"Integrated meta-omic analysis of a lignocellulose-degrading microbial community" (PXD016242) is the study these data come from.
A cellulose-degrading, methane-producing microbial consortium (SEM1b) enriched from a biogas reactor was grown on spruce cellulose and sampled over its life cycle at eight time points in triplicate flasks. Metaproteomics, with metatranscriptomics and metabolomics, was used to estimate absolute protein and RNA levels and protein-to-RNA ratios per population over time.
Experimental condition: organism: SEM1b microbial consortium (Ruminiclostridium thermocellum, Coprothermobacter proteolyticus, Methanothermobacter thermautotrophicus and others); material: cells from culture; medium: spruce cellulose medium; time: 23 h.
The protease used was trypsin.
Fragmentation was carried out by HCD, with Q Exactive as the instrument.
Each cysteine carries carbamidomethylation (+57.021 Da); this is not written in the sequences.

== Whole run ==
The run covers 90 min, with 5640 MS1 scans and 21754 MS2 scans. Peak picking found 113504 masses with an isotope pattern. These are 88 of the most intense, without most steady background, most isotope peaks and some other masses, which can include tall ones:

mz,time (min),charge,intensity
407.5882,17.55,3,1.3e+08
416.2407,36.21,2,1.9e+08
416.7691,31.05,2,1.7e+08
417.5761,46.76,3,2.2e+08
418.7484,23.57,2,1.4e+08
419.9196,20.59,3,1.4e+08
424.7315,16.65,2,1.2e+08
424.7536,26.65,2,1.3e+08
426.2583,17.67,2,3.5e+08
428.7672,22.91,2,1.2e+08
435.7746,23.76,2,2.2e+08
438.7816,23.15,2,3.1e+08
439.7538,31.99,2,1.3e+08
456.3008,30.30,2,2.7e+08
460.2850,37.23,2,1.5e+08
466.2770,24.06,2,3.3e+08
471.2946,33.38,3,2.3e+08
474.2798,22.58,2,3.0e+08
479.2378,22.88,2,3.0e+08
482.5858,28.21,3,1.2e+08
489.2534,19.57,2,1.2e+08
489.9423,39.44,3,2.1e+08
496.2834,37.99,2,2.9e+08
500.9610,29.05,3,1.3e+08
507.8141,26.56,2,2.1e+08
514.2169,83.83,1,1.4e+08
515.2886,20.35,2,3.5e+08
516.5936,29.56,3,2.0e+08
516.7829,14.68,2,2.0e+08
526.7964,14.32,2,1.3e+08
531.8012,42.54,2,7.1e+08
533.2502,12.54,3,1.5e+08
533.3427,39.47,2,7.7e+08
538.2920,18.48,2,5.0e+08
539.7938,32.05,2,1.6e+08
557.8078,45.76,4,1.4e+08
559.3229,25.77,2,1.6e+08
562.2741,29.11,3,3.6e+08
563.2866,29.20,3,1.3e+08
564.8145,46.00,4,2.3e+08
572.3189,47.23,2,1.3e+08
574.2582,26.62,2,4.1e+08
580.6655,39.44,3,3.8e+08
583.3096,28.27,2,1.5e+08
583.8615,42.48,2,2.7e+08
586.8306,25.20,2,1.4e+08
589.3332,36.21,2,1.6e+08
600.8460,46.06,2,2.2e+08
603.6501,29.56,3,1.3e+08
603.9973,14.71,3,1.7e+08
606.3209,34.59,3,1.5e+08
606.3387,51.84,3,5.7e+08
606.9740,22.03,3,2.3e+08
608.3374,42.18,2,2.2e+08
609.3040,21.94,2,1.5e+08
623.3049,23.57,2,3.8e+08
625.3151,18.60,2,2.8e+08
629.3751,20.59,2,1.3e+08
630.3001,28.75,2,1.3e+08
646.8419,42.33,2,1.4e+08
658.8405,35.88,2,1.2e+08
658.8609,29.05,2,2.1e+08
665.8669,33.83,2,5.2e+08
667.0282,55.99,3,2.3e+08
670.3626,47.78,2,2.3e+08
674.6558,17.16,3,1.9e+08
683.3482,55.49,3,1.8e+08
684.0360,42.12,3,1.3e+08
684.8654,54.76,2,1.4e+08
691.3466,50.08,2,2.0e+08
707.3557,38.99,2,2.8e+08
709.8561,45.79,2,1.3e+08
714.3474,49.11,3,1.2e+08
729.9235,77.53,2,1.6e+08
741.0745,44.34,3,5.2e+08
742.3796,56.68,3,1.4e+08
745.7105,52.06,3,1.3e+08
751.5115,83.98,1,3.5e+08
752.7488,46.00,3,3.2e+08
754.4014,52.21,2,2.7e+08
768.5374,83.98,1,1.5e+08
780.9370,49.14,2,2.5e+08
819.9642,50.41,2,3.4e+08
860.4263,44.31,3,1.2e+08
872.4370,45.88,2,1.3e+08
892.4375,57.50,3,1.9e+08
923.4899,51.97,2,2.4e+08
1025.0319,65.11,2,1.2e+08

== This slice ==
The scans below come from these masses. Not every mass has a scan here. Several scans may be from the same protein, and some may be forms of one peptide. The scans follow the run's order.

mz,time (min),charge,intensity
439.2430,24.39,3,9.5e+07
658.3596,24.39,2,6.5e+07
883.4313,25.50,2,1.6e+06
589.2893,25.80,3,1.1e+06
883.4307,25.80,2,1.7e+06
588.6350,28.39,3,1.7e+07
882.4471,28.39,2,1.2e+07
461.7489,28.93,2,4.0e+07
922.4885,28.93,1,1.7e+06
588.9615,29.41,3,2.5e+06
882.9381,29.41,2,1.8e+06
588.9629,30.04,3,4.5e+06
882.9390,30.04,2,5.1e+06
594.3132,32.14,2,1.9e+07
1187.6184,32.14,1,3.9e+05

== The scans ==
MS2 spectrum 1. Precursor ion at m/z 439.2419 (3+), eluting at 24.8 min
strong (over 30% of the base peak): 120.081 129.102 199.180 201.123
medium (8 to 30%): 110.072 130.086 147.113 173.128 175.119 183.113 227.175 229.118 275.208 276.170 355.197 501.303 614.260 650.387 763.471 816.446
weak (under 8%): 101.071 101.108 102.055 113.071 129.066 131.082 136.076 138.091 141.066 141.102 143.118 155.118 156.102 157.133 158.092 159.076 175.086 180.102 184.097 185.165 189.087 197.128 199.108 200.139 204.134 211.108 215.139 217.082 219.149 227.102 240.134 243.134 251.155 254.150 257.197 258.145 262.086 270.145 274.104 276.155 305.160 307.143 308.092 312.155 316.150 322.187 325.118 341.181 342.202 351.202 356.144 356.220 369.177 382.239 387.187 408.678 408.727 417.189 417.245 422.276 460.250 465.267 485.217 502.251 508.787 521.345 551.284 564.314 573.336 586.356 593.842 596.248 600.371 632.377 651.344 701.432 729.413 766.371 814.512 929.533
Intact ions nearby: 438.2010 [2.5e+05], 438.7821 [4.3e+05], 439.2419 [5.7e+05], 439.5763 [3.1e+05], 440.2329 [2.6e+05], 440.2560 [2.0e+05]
Peptide candidates:
* DLASLSEVPEKK (confidence 0.99)
What each peak is: 101.108 -> Imm-K, 102.055 -> Imm-E, 129.102 -> y1-H2O, 130.086 -> y1-NH3, 147.113 -> y1, 201.123 -> a2, 211.108 -> b2-H2O, 229.118 -> b2, 251.155 -> y4++, 257.197 -> y2-H2O, 275.208 -> y2, 316.150 -> internal SEV, 355.197 -> internal PEK, 369.177 -> b4-H2O, 387.187 -> b4, 408.727 -> y7++, 465.267 -> y8++, 501.303 -> y4, 508.787 -> y9++, 600.371 -> y5, 729.413 -> y6, 816.446 -> y7, 929.533 -> y8

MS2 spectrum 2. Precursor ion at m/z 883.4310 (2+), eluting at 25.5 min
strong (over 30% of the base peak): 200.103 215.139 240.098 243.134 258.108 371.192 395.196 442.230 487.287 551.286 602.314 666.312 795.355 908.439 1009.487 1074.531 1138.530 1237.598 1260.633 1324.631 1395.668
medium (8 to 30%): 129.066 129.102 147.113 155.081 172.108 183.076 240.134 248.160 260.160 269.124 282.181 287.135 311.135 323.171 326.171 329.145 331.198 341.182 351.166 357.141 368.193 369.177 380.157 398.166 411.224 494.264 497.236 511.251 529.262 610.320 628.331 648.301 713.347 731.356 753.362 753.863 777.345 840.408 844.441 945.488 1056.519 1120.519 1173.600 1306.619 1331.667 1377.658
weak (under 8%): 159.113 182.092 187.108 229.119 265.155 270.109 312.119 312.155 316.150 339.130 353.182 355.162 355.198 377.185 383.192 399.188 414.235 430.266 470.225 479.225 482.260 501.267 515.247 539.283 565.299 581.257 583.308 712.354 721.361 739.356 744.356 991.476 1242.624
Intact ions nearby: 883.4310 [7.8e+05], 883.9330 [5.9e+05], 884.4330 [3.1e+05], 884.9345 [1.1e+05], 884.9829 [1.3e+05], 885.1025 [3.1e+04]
Peptide candidates:
* LEQASVQ[+0.9840]TIEN[+0.9840]GVM[+15.9949]TK (confidence 0.99)
What each peak is: 129.102 -> y1-H2O, 147.113 -> y1, 159.113 -> internal SV-CO, 172.108 -> internal QA-CO, 187.108 -> internal SV, 200.103 -> internal QA, 215.139 -> a2, 229.119 -> internal VQ[+0.9840], 240.098 -> internal EQ-H2O, 243.134 -> b2, 248.160 -> y2, 258.108 -> internal EQ, 269.124 -> internal QAS-H2O, 287.135 -> internal QAS, 311.135 -> internal EQA-H2O, 316.150 -> internal SVQ[+0.9840], 329.145 -> internal EQA, 331.198 -> y3-CH4SO, 353.182 -> b3-H2O, 371.192 -> b3, 377.185 -> y3-H2O, 395.196 -> y3, 414.235 -> a4, 430.266 -> y4-CH4SO, 442.230 -> b4, 487.287 -> y5-CH4SO, 494.264 -> y4, 501.267 -> a5, 511.251 -> b5-H2O, 529.262 -> b5, 551.286 -> y5, 602.314 -> y6-CH4SO, 610.320 -> b6-H2O, 628.331 -> b6, 648.301 -> y6-H2O, 666.312 -> y6, 731.356 -> y7-CH4SO, 739.356 -> b7-H2O, 753.362 -> y14-H2O++, 753.863 -> y14-H2O++ 13C, 777.345 -> y7-H2O, 795.355 -> y7, 840.408 -> b8-H2O, 844.441 -> y8-CH4SO, 908.439 -> y8, 945.488 -> y9-CH4SO, 991.476 -> y9-H2O, 1009.487 -> y9, 1074.531 -> y10-CH4SO, 1120.519 -> y10-H2O, 1138.530 -> y10, 1173.600 -> y11-CH4SO, 1237.598 -> y11, 1260.633 -> y12-CH4SO, 1306.619 -> y12-H2O, 1324.631 -> y12, 1331.667 -> y13-CH4SO, 1377.658 -> y13-H2O, 1395.668 -> y13

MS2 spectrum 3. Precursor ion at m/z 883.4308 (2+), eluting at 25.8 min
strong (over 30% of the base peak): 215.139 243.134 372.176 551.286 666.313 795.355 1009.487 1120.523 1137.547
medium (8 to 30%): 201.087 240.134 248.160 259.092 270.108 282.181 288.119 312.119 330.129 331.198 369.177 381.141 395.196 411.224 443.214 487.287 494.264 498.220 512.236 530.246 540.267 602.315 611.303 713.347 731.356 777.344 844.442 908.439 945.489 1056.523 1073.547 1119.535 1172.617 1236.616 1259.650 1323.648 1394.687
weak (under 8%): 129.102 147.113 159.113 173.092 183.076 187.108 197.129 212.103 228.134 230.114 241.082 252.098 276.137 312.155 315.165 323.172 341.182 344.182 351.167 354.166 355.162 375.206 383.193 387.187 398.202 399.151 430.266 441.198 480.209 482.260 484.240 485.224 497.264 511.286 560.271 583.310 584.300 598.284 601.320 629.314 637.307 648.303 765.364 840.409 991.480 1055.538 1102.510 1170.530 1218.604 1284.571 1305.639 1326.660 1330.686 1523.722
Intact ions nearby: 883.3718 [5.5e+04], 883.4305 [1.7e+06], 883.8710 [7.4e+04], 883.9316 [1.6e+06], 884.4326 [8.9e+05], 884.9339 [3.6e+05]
Same precursor as scan 2 and at about the same time. A modification may sit on another residue here, which would move the fragments between the two sites. Recurring here: that scan's y2, y3, y4, y5, y6, y7, y8 and y9.
Peptide candidates:
* LEQ[+0.9840]ASVQTIEN[+0.9840]GVM[+15.9949]TK (confidence 0.99)
What each peak is: 129.102 -> y1-H2O, 147.113 -> y1, 159.113 -> internal SV-CO, 173.092 -> internal Q[+0.9840]A-CO, 187.108 -> internal SV, 201.087 -> internal Q[+0.9840]A, 212.103 -> internal QT-H2O, 215.139 -> a2, 228.134 -> internal VQ, 230.114 -> internal QT, 241.082 -> internal EQ[+0.9840]-H2O, 243.134 -> b2, 248.160 -> y2, 259.092 -> internal EQ[+0.9840], 270.108 -> internal Q[+0.9840]AS-H2O, 288.119 -> internal Q[+0.9840]AS, 312.119 -> internal EQ[+0.9840]A-H2O, 315.165 -> internal SVQ, 330.129 -> internal EQ[+0.9840]A, 331.198 -> y3-CH4SO, 344.182 -> a3, 354.166 -> b3-H2O, 372.176 -> b3, 387.187 -> internal Q[+0.9840]ASV, 395.196 -> y3, 430.266 -> y4-CH4SO, 443.214 -> b4, 487.287 -> y5-CH4SO, 494.264 -> y4, 512.236 -> b5-H2O, 530.246 -> b5, 551.286 -> y5, 560.271 -> y10-H2O++, 601.320 -> a6, 602.315 -> y6-CH4SO, 611.303 -> b6-H2O, 629.314 -> b6, 648.303 -> y6-H2O, 666.313 -> y6, 731.356 -> y7-CH4SO, 777.344 -> y7-H2O, 795.355 -> y7, 840.409 -> b8-H2O, 844.442 -> y8-CH4SO, 908.439 -> y8, 945.489 -> y9-CH4SO, 991.480 -> y9-H2O, 1009.487 -> y9, 1073.547 -> y10-CH4SO, 1119.535 -> y10-H2O, 1120.523 -> y10-NH3, 1137.547 -> y10, 1172.617 -> y11-CH4SO, 1218.604 -> y11-H2O, 1236.616 -> y11, 1259.650 -> y12-CH4SO, 1305.639 -> y12-H2O, 1323.648 -> y12, 1330.686 -> y13-CH4SO, 1394.687 -> y13, 1523.722 -> y14

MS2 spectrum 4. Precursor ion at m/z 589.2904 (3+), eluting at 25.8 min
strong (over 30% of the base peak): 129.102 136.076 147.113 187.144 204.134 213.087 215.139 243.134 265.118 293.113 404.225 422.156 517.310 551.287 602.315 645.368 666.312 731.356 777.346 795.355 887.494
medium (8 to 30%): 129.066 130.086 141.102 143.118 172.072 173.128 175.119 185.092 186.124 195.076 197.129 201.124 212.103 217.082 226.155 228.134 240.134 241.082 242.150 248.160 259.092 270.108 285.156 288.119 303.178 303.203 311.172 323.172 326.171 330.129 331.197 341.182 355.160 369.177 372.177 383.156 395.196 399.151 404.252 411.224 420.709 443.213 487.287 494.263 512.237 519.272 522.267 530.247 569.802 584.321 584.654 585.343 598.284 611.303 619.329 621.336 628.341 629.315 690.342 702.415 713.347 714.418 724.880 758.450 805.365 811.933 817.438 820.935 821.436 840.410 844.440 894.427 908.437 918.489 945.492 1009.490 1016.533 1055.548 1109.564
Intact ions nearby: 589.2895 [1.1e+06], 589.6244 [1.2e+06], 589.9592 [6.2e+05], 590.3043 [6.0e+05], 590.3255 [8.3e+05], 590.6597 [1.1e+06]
Same neutral mass as scan 2, at another charge and at about the same time. A modification may sit on another residue here, which would move the fragments between the two sites. Shared peaks include scan 2's y2, y3, y4, y5, y6, y7, y8 and y9.
Peptide candidates:
* LEQ[+0.9840]ASVQTIEN[+0.9840]GVM[+15.9949]TK (confidence 0.99)
What each peak is: 129.102 -> y1-H2O, 130.086 -> y1-NH3, 147.113 -> y1, 215.139 -> a2, 243.134 -> b2, 248.160 -> y2, 270.108 -> internal Q[+0.9840]AS-H2O, 288.119 -> internal Q[+0.9840]AS, 330.129 -> internal EQ[+0.9840]A, 331.197 -> y3-CH4SO, 372.177 -> b3, 395.196 -> y3, 443.213 -> b4, 487.287 -> y5-CH4SO, 494.263 -> y4, 512.237 -> b5-H2O, 530.247 -> b5, 551.287 -> y5, 602.315 -> y6-CH4SO, 611.303 -> b6-H2O, 629.315 -> b6, 666.312 -> y6, 731.356 -> y7-CH4SO, 777.346 -> y7-H2O, 795.355 -> y7, 840.410 -> b8-H2O, 844.440 -> y8-CH4SO, 908.437 -> y8, 945.492 -> y9-CH4SO, 1009.490 -> y9

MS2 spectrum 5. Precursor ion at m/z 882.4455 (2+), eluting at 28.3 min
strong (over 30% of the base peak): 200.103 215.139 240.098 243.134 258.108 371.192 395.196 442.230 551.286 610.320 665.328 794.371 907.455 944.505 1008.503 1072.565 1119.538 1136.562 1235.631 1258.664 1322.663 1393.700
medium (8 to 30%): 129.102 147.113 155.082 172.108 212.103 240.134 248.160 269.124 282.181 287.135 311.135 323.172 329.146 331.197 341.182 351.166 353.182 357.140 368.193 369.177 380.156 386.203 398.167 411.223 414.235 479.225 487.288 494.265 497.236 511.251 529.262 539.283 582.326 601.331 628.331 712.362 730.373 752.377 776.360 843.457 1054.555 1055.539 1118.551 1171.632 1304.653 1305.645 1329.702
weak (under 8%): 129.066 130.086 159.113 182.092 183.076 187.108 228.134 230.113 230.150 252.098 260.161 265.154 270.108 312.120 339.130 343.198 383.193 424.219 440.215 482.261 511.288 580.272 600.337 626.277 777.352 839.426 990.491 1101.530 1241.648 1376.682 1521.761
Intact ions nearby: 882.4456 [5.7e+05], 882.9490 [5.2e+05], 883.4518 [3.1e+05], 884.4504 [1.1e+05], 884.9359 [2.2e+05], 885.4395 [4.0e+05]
Against scan 3, the neutral mass is about 1.97 Da lighter. The peaks in common include scan 3's b2, y1, y2, y3, y4 and y5. Moved by the same mass: scan 3's y14 to 1521.761.
Peptide candidates:
* LEQASVQTIENGVM[+15.9949]TK (confidence 0.99)
What each peak is: 129.102 -> y1-H2O, 130.086 -> y1-NH3, 147.113 -> y1, 159.113 -> internal SV-CO, 172.108 -> internal QA-CO, 187.108 -> internal SV, 200.103 -> internal QA, 212.103 -> internal QT-H2O, 215.139 -> a2, 228.134 -> internal VQ, 230.113 -> internal QT, 230.150 -> y2-H2O, 240.098 -> internal EQ-H2O, 243.134 -> b2, 248.160 -> y2, 258.108 -> internal EQ, 269.124 -> internal QAS-H2O, 287.135 -> internal QAS, 311.135 -> internal EQA-H2O, 329.146 -> internal EQA, 331.197 -> y3-CH4SO, 343.198 -> a3, 353.182 -> b3-H2O, 371.192 -> b3, 386.203 -> internal QASV, 395.196 -> y3, 414.235 -> a4, 424.219 -> b4-H2O, 442.230 -> b4, 487.288 -> y5-CH4SO, 494.265 -> y4, 511.251 -> b5-H2O, 529.262 -> b5, 551.286 -> y5, 600.337 -> a6, 601.331 -> y6-CH4SO, 610.320 -> b6-H2O, 628.331 -> b6, 665.328 -> y6, 730.373 -> y7-CH4SO, 752.377 -> y14-H2O++, 776.360 -> y7-H2O, 777.352 -> y7-NH3, 794.371 -> y7, 839.426 -> b8-H2O, 843.457 -> y8-CH4SO, 907.455 -> y8, 944.505 -> y9-CH4SO, 990.491 -> y9-H2O, 1008.503 -> y9, 1072.565 -> y10-CH4SO, 1118.551 -> y10-H2O, 1119.538 -> y10-NH3, 1136.562 -> y10, 1171.632 -> y11-CH4SO, 1235.631 -> y11, 1258.664 -> y12-CH4SO, 1304.653 -> y12-H2O, 1305.645 -> y12-NH3, 1322.663 -> y12, 1329.702 -> y13-CH4SO, 1376.682 -> y13-NH3, 1393.700 -> y13, 1521.761 -> y14

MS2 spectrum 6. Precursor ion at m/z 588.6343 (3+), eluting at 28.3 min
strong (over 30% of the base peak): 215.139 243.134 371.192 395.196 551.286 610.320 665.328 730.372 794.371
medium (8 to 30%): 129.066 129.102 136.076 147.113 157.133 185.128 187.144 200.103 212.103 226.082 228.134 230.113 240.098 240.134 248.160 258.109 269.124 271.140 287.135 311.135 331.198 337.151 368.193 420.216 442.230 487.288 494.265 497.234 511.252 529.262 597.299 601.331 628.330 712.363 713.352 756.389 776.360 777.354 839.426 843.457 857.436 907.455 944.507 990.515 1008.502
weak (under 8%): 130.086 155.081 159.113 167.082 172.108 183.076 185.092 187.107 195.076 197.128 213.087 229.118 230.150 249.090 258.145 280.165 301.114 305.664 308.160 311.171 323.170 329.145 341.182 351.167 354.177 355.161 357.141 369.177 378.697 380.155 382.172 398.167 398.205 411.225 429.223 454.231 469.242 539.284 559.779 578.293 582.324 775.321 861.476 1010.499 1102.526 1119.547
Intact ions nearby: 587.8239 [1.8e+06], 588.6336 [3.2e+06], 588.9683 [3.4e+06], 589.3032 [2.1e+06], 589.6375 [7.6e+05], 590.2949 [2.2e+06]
Same neutral mass as scan 5, in a different charge state and at about the same time. Recurring here: that scan's y2, y3, y4, y5, y6, y7, y8 and y9.
Peptide candidates:
* LEQASVQTIENGVM[+15.9949]TK (confidence 0.99)
What each peak is: 129.102 -> y1-H2O, 130.086 -> y1-NH3, 147.113 -> y1, 159.113 -> internal SV-CO, 172.108 -> internal QA-CO, 187.107 -> internal SV, 200.103 -> internal QA, 212.103 -> internal QT-H2O, 215.139 -> a2, 228.134 -> internal VQ, 230.113 -> internal QT, 230.150 -> y2-H2O, 240.098 -> internal EQ-H2O, 240.134 -> internal ASV-H2O, 243.134 -> b2, 248.160 -> y2, 249.090 -> internal M[+15.9949]T, 258.109 -> internal EQ, 258.145 -> internal ASV, 269.124 -> internal QAS-H2O, 271.140 -> internal NGV, 287.135 -> internal QAS, 301.114 -> internal ENG, 311.135 -> internal EQA-H2O, 329.145 -> internal EQA, 331.198 -> y3-CH4SO, 371.192 -> b3, 395.196 -> y3, 442.230 -> b4, 454.231 -> y8++, 487.288 -> y5-CH4SO, 494.265 -> y4, 511.252 -> b5-H2O, 529.262 -> b5, 551.286 -> y5, 559.779 -> y10-H2O++, 601.331 -> y6-CH4SO, 610.320 -> b6-H2O, 628.330 -> b6, 665.328 -> y6, 730.372 -> y7-CH4SO, 756.389 -> b7, 776.360 -> y7-H2O, 794.371 -> y7, 839.426 -> b8-H2O, 843.457 -> y8-CH4SO, 857.436 -> b8, 907.455 -> y8, 944.507 -> y9-CH4SO, 1008.502 -> y9

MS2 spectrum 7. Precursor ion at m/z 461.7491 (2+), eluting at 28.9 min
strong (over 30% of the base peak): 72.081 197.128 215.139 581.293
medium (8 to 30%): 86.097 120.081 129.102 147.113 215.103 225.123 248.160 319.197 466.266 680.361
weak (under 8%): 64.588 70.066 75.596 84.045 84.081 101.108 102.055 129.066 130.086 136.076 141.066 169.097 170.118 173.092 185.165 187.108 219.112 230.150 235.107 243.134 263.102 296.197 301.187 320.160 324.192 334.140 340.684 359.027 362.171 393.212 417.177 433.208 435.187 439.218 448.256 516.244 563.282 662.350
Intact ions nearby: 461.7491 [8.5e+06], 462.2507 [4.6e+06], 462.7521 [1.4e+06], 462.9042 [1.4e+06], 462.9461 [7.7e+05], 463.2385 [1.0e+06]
Peptide candidates:
* ELVDFATK (confidence 0.99)
What each peak is: 72.081 -> Imm-V, 84.045 -> Imm-E-H2O, 84.081 -> Imm-K-NH3, 86.097 -> Imm-L/I, 101.108 -> Imm-K, 102.055 -> a1, 120.081 -> Imm-F, 129.102 -> y1-H2O, 130.086 -> y1-NH3, 147.113 -> y1, 173.092 -> internal AT, 187.108 -> internal VD-CO, 215.103 -> internal VD, 215.139 -> a2, 219.112 -> internal FA, 225.123 -> b2-H2O, 230.150 -> y2-H2O, 235.107 -> internal DF-CO, 243.134 -> b2, 248.160 -> y2, 263.102 -> internal DF, 301.187 -> y3-H2O, 319.197 -> y3, 320.160 -> internal FAT, 324.192 -> b3-H2O, 334.140 -> internal DFA, 340.684 -> y6++, 362.171 -> internal VDF, 433.208 -> internal VDFA, 435.187 -> internal DFAT, 439.218 -> b4-H2O, 448.256 -> y4-H2O, 466.266 -> y4, 563.282 -> y5-H2O, 581.293 -> y5, 662.350 -> y6-H2O, 680.361 -> y6

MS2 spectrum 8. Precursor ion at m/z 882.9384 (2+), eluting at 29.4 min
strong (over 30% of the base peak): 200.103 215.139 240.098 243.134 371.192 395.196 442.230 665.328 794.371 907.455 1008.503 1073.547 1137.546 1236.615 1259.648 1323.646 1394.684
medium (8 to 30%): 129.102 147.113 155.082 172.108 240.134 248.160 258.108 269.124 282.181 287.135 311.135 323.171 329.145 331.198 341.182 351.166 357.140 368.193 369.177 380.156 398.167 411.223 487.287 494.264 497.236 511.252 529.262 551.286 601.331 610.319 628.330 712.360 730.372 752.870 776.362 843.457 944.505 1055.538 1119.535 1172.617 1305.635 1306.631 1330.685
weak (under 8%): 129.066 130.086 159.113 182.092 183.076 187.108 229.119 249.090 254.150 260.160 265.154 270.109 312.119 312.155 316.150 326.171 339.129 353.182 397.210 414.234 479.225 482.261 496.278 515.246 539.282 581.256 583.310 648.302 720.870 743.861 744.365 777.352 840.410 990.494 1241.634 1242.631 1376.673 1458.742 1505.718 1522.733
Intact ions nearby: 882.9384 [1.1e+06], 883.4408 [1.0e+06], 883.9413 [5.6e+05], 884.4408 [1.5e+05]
Compared with scan 3, the neutral mass is about 0.98 Da lighter. The peaks in common include that scan's y2, y3, y4, y5, y10, y11, y12 and y13. Shifted by that mass: scan 3's b3 to 371.192, b4 to 442.230, b5 to 529.262, b6 to 628.330, y6 to 665.328.
Peptide candidates:
* LEQASVQ[+0.9840]TIENGVM[+15.9949]TK (confidence 0.99)
What each peak is: 129.102 -> y1-H2O, 130.086 -> y1-NH3, 147.113 -> y1, 159.113 -> internal SV-CO, 172.108 -> internal QA-CO, 187.108 -> internal SV, 200.103 -> internal QA, 215.139 -> a2, 229.119 -> internal VQ[+0.9840], 240.098 -> internal EQ-H2O, 243.134 -> b2, 248.160 -> y2, 249.090 -> internal M[+15.9949]T, 258.108 -> internal EQ, 269.124 -> internal QAS-H2O, 287.135 -> internal QAS, 311.135 -> internal EQA-H2O, 316.150 -> internal SVQ[+0.9840], 329.145 -> internal EQA, 331.198 -> y3-CH4SO, 353.182 -> b3-H2O, 371.192 -> b3, 395.196 -> y3, 414.234 -> a4, 442.230 -> b4, 487.287 -> y5-CH4SO, 494.264 -> y4, 511.252 -> b5-H2O, 529.262 -> b5, 551.286 -> y5, 601.331 -> y6-CH4SO, 610.319 -> b6-H2O, 628.330 -> b6, 648.302 -> y6-NH3, 665.328 -> y6, 730.372 -> y7-CH4SO, 752.870 -> y14-H2O++, 776.362 -> y7-H2O, 777.352 -> y7-NH3, 794.371 -> y7, 840.410 -> b8-H2O, 843.457 -> y8-CH4SO, 907.455 -> y8, 944.505 -> y9-CH4SO, 990.494 -> y9-H2O, 1008.503 -> y9, 1073.547 -> y10-CH4SO, 1119.535 -> y10-H2O, 1137.546 -> y10, 1172.617 -> y11-CH4SO, 1236.615 -> y11, 1259.648 -> y12-CH4SO, 1305.635 -> y12-H2O, 1306.631 -> y12-NH3, 1323.646 -> y12, 1330.685 -> y13-CH4SO, 1376.673 -> y13-H2O, 1394.684 -> y13, 1458.742 -> y14-CH4SO, 1505.718 -> y14-NH3, 1522.733 -> y14

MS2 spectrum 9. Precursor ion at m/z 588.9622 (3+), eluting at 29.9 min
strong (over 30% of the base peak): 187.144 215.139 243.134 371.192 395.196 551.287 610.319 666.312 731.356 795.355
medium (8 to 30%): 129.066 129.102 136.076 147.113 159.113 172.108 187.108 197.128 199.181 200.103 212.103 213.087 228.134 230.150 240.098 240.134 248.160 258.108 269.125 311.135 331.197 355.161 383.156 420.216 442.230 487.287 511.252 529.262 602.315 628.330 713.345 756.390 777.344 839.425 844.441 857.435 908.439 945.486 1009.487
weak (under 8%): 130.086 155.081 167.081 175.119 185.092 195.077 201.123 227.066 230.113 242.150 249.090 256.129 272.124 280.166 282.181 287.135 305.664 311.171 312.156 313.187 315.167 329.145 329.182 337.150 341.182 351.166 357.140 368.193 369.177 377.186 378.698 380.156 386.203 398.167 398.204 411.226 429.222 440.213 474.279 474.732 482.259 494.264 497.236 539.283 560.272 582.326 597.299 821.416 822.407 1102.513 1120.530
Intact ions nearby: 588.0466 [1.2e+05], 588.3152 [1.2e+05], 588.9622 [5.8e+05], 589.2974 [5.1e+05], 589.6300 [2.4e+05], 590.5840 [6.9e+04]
The same neutral mass as scan 8, in a different charge state. A modification may sit on another residue here, which would move the fragments between the two sites. Shared peaks include scan 8's b4, b5, b6, y1, y2, y3, y4 and y5.
Peptide candidates:
* LEQASVQTIEN[+0.9840]GVM[+15.9949]TK (confidence 0.99)
What each peak is: 129.102 -> y1-H2O, 130.086 -> y1-NH3, 147.113 -> y1, 159.113 -> internal SV-CO, 172.108 -> internal QA-CO, 187.108 -> internal SV, 200.103 -> internal QA, 212.103 -> internal QT-H2O, 215.139 -> a2, 228.134 -> internal VQ, 230.113 -> internal QT, 230.150 -> y2-H2O, 240.098 -> internal EQ-H2O, 243.134 -> b2, 248.160 -> y2, 249.090 -> internal M[+15.9949]T, 258.108 -> internal EQ, 269.125 -> internal QAS-H2O, 272.124 -> internal N[+0.9840]GV, 287.135 -> internal QAS, 311.135 -> internal EQA-H2O, 311.171 -> internal VQT-H2O, 315.167 -> internal SVQ, 329.145 -> internal EQA, 329.182 -> internal VQT, 331.197 -> y3-CH4SO, 371.192 -> b3, 377.186 -> y3-H2O, 386.203 -> internal QASV, 395.196 -> y3, 442.230 -> b4, 487.287 -> y5-CH4SO, 494.264 -> y4, 511.252 -> b5-H2O, 529.262 -> b5, 551.287 -> y5, 560.272 -> y10-H2O++, 602.315 -> y6-CH4SO, 610.319 -> b6-H2O, 628.330 -> b6, 666.312 -> y6, 731.356 -> y7-CH4SO, 756.390 -> b7, 777.344 -> y7-H2O, 795.355 -> y7, 839.425 -> b8-H2O, 844.441 -> y8-CH4SO, 857.435 -> b8, 908.439 -> y8, 945.486 -> y9-CH4SO, 1009.487 -> y9

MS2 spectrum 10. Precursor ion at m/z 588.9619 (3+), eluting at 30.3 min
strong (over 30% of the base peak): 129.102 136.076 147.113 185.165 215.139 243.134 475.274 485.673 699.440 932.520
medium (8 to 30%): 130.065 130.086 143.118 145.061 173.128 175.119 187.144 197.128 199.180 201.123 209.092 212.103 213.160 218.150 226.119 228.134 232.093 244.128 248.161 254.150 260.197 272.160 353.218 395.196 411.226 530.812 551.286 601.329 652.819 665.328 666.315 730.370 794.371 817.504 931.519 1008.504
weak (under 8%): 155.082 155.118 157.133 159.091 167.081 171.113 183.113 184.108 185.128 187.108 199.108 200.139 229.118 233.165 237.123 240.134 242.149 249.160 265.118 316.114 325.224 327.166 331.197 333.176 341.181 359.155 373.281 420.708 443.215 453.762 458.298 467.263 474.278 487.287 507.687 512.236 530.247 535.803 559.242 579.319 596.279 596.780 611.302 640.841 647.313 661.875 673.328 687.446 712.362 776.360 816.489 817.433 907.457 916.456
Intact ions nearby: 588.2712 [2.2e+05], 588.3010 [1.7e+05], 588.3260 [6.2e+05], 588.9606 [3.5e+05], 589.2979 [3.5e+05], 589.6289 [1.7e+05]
The same precursor as scan 9 and at about the same time. A modification may sit on another residue here, which would move the fragments between the two sites. Recurring here: scan 9's b2, y1, y2, y3 and y5.
Peptide candidates:
* LEQ[+0.9840]ASVQTIENGVM[+15.9949]TK (confidence 0.95)
What each peak is: 129.102 -> y1-H2O, 130.086 -> y1-NH3, 147.113 -> y1, 215.139 -> a2, 243.134 -> b2, 248.161 -> y2, 331.197 -> y3-CH4SO, 395.196 -> y3, 443.215 -> b4, 487.287 -> y5-CH4SO, 512.236 -> b5-H2O, 530.247 -> b5, 551.286 -> y5, 601.329 -> y6-CH4SO, 611.302 -> b6-H2O, 647.313 -> y6-H2O, 665.328 -> y6, 730.370 -> y7-CH4SO, 776.360 -> y7-H2O, 794.371 -> y7, 907.457 -> y8, 1008.504 -> y9

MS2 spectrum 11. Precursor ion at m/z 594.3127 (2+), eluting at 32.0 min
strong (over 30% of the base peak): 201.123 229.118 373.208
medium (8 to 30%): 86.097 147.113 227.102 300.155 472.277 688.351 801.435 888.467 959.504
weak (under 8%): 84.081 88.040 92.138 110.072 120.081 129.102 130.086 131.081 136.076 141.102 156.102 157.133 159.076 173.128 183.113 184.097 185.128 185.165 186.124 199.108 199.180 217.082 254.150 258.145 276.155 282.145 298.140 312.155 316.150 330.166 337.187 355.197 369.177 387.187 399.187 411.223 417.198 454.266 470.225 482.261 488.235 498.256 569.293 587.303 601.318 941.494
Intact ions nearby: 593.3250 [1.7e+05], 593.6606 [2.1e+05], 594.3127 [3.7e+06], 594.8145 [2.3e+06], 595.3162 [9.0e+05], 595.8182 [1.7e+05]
Compared with scan 1, the neutral mass is about 128.09 Da lighter. Shared peaks include that scan's b2, b4 and y1. Shifted by that mass: scan 1's y4 to 373.208 (y3 here), y5 to 472.277 (y4 here), y6 to 601.318 (y5 here), y7 to 688.351 (y6 here), y8 to 801.435 (y7 here).
Peptide candidates:
* DLASLSEVPEK (confidence 0.99)
What each peak is: 84.081 -> Imm-K-NH3, 86.097 -> Imm-L/I, 88.040 -> a1, 129.102 -> y1-H2O, 130.086 -> y1-NH3, 131.081 -> internal AS-CO, 147.113 -> y1, 157.133 -> internal LA-CO, 159.076 -> internal AS, 185.128 -> internal LA, 199.108 -> internal PE-CO, 201.123 -> a2, 217.082 -> internal SE, 227.102 -> internal PE, 229.118 -> b2, 258.145 -> y2-H2O, 276.155 -> y2, 282.145 -> b3-H2O, 298.140 -> internal SEV-H2O, 300.155 -> b3, 312.155 -> internal LSE-H2O, 316.150 -> internal SEV, 330.166 -> internal LSE, 355.197 -> y3-H2O, 369.177 -> b4-H2O, 373.208 -> y3, 387.187 -> b4, 417.198 -> internal SLSE, 454.266 -> y4-H2O, 472.277 -> y4, 482.261 -> b5-H2O, 569.293 -> b6-H2O, 587.303 -> b6, 601.318 -> y5, 688.351 -> y6, 801.435 -> y7, 888.467 -> y8, 941.494 -> y9-H2O, 959.504 -> y9

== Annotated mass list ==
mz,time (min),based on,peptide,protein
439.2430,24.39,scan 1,DLASLSEVPEKK,Isocitrate dehydrogenase [NADP] (A3DC45)
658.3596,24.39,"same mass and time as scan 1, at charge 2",DLASLSEVPEKK,Isocitrate dehydrogenase [NADP] (A3DC45)
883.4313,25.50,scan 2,LEQASVQ[+0.9840]TIEN[+0.9840]GVM[+15.9949]TK,Isocitrate dehydrogenase [NADP] (A3DC45)
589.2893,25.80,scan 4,LEQ[+0.9840]ASVQTIEN[+0.9840]GVM[+15.9949]TK,Isocitrate dehydrogenase [NADP] (A3DC45)
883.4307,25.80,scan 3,LEQ[+0.9840]ASVQTIEN[+0.9840]GVM[+15.9949]TK,Isocitrate dehydrogenase [NADP] (A3DC45)
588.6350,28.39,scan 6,LEQASVQTIENGVM[+15.9949]TK,Isocitrate dehydrogenase [NADP] (A3DC45)
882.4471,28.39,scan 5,LEQASVQTIENGVM[+15.9949]TK,Isocitrate dehydrogenase [NADP] (A3DC45)
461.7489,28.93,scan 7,ELVDFATK,Isocitrate dehydrogenase [NADP] (A3DC45)
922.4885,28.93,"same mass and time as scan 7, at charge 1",ELVDFATK,Isocitrate dehydrogenase [NADP] (A3DC45)
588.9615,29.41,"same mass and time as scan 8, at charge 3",LEQASVQ[+0.9840]TIENGVM[+15.9949]TK,Isocitrate dehydrogenase [NADP] (A3DC45)
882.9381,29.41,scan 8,LEQASVQ[+0.9840]TIENGVM[+15.9949]TK,Isocitrate dehydrogenase [NADP] (A3DC45)
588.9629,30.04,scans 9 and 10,LEQASVQTIEN[+0.9840]GVM[+15.9949]TK,Isocitrate dehydrogenase [NADP] (A3DC45)
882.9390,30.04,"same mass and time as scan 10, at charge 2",LEQ[+0.9840]ASVQTIENGVM[+15.9949]TK,Isocitrate dehydrogenase [NADP] (A3DC45)
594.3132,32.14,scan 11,DLASLSEVPEK,Isocitrate dehydrogenase [NADP] (A3DC45)
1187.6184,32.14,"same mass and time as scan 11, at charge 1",DLASLSEVPEK,Isocitrate dehydrogenase [NADP] (A3DC45)

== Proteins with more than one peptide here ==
- Scans 1, 2, 3, 4, 5, 6, 7, 8, 9, 10 and 11: 4 peptides of Isocitrate dehydrogenase [NADP] (Cthe_0285, A3DC45, Acetivibrio thermocellus). These scans cover residues 348-383 of its 402 residues.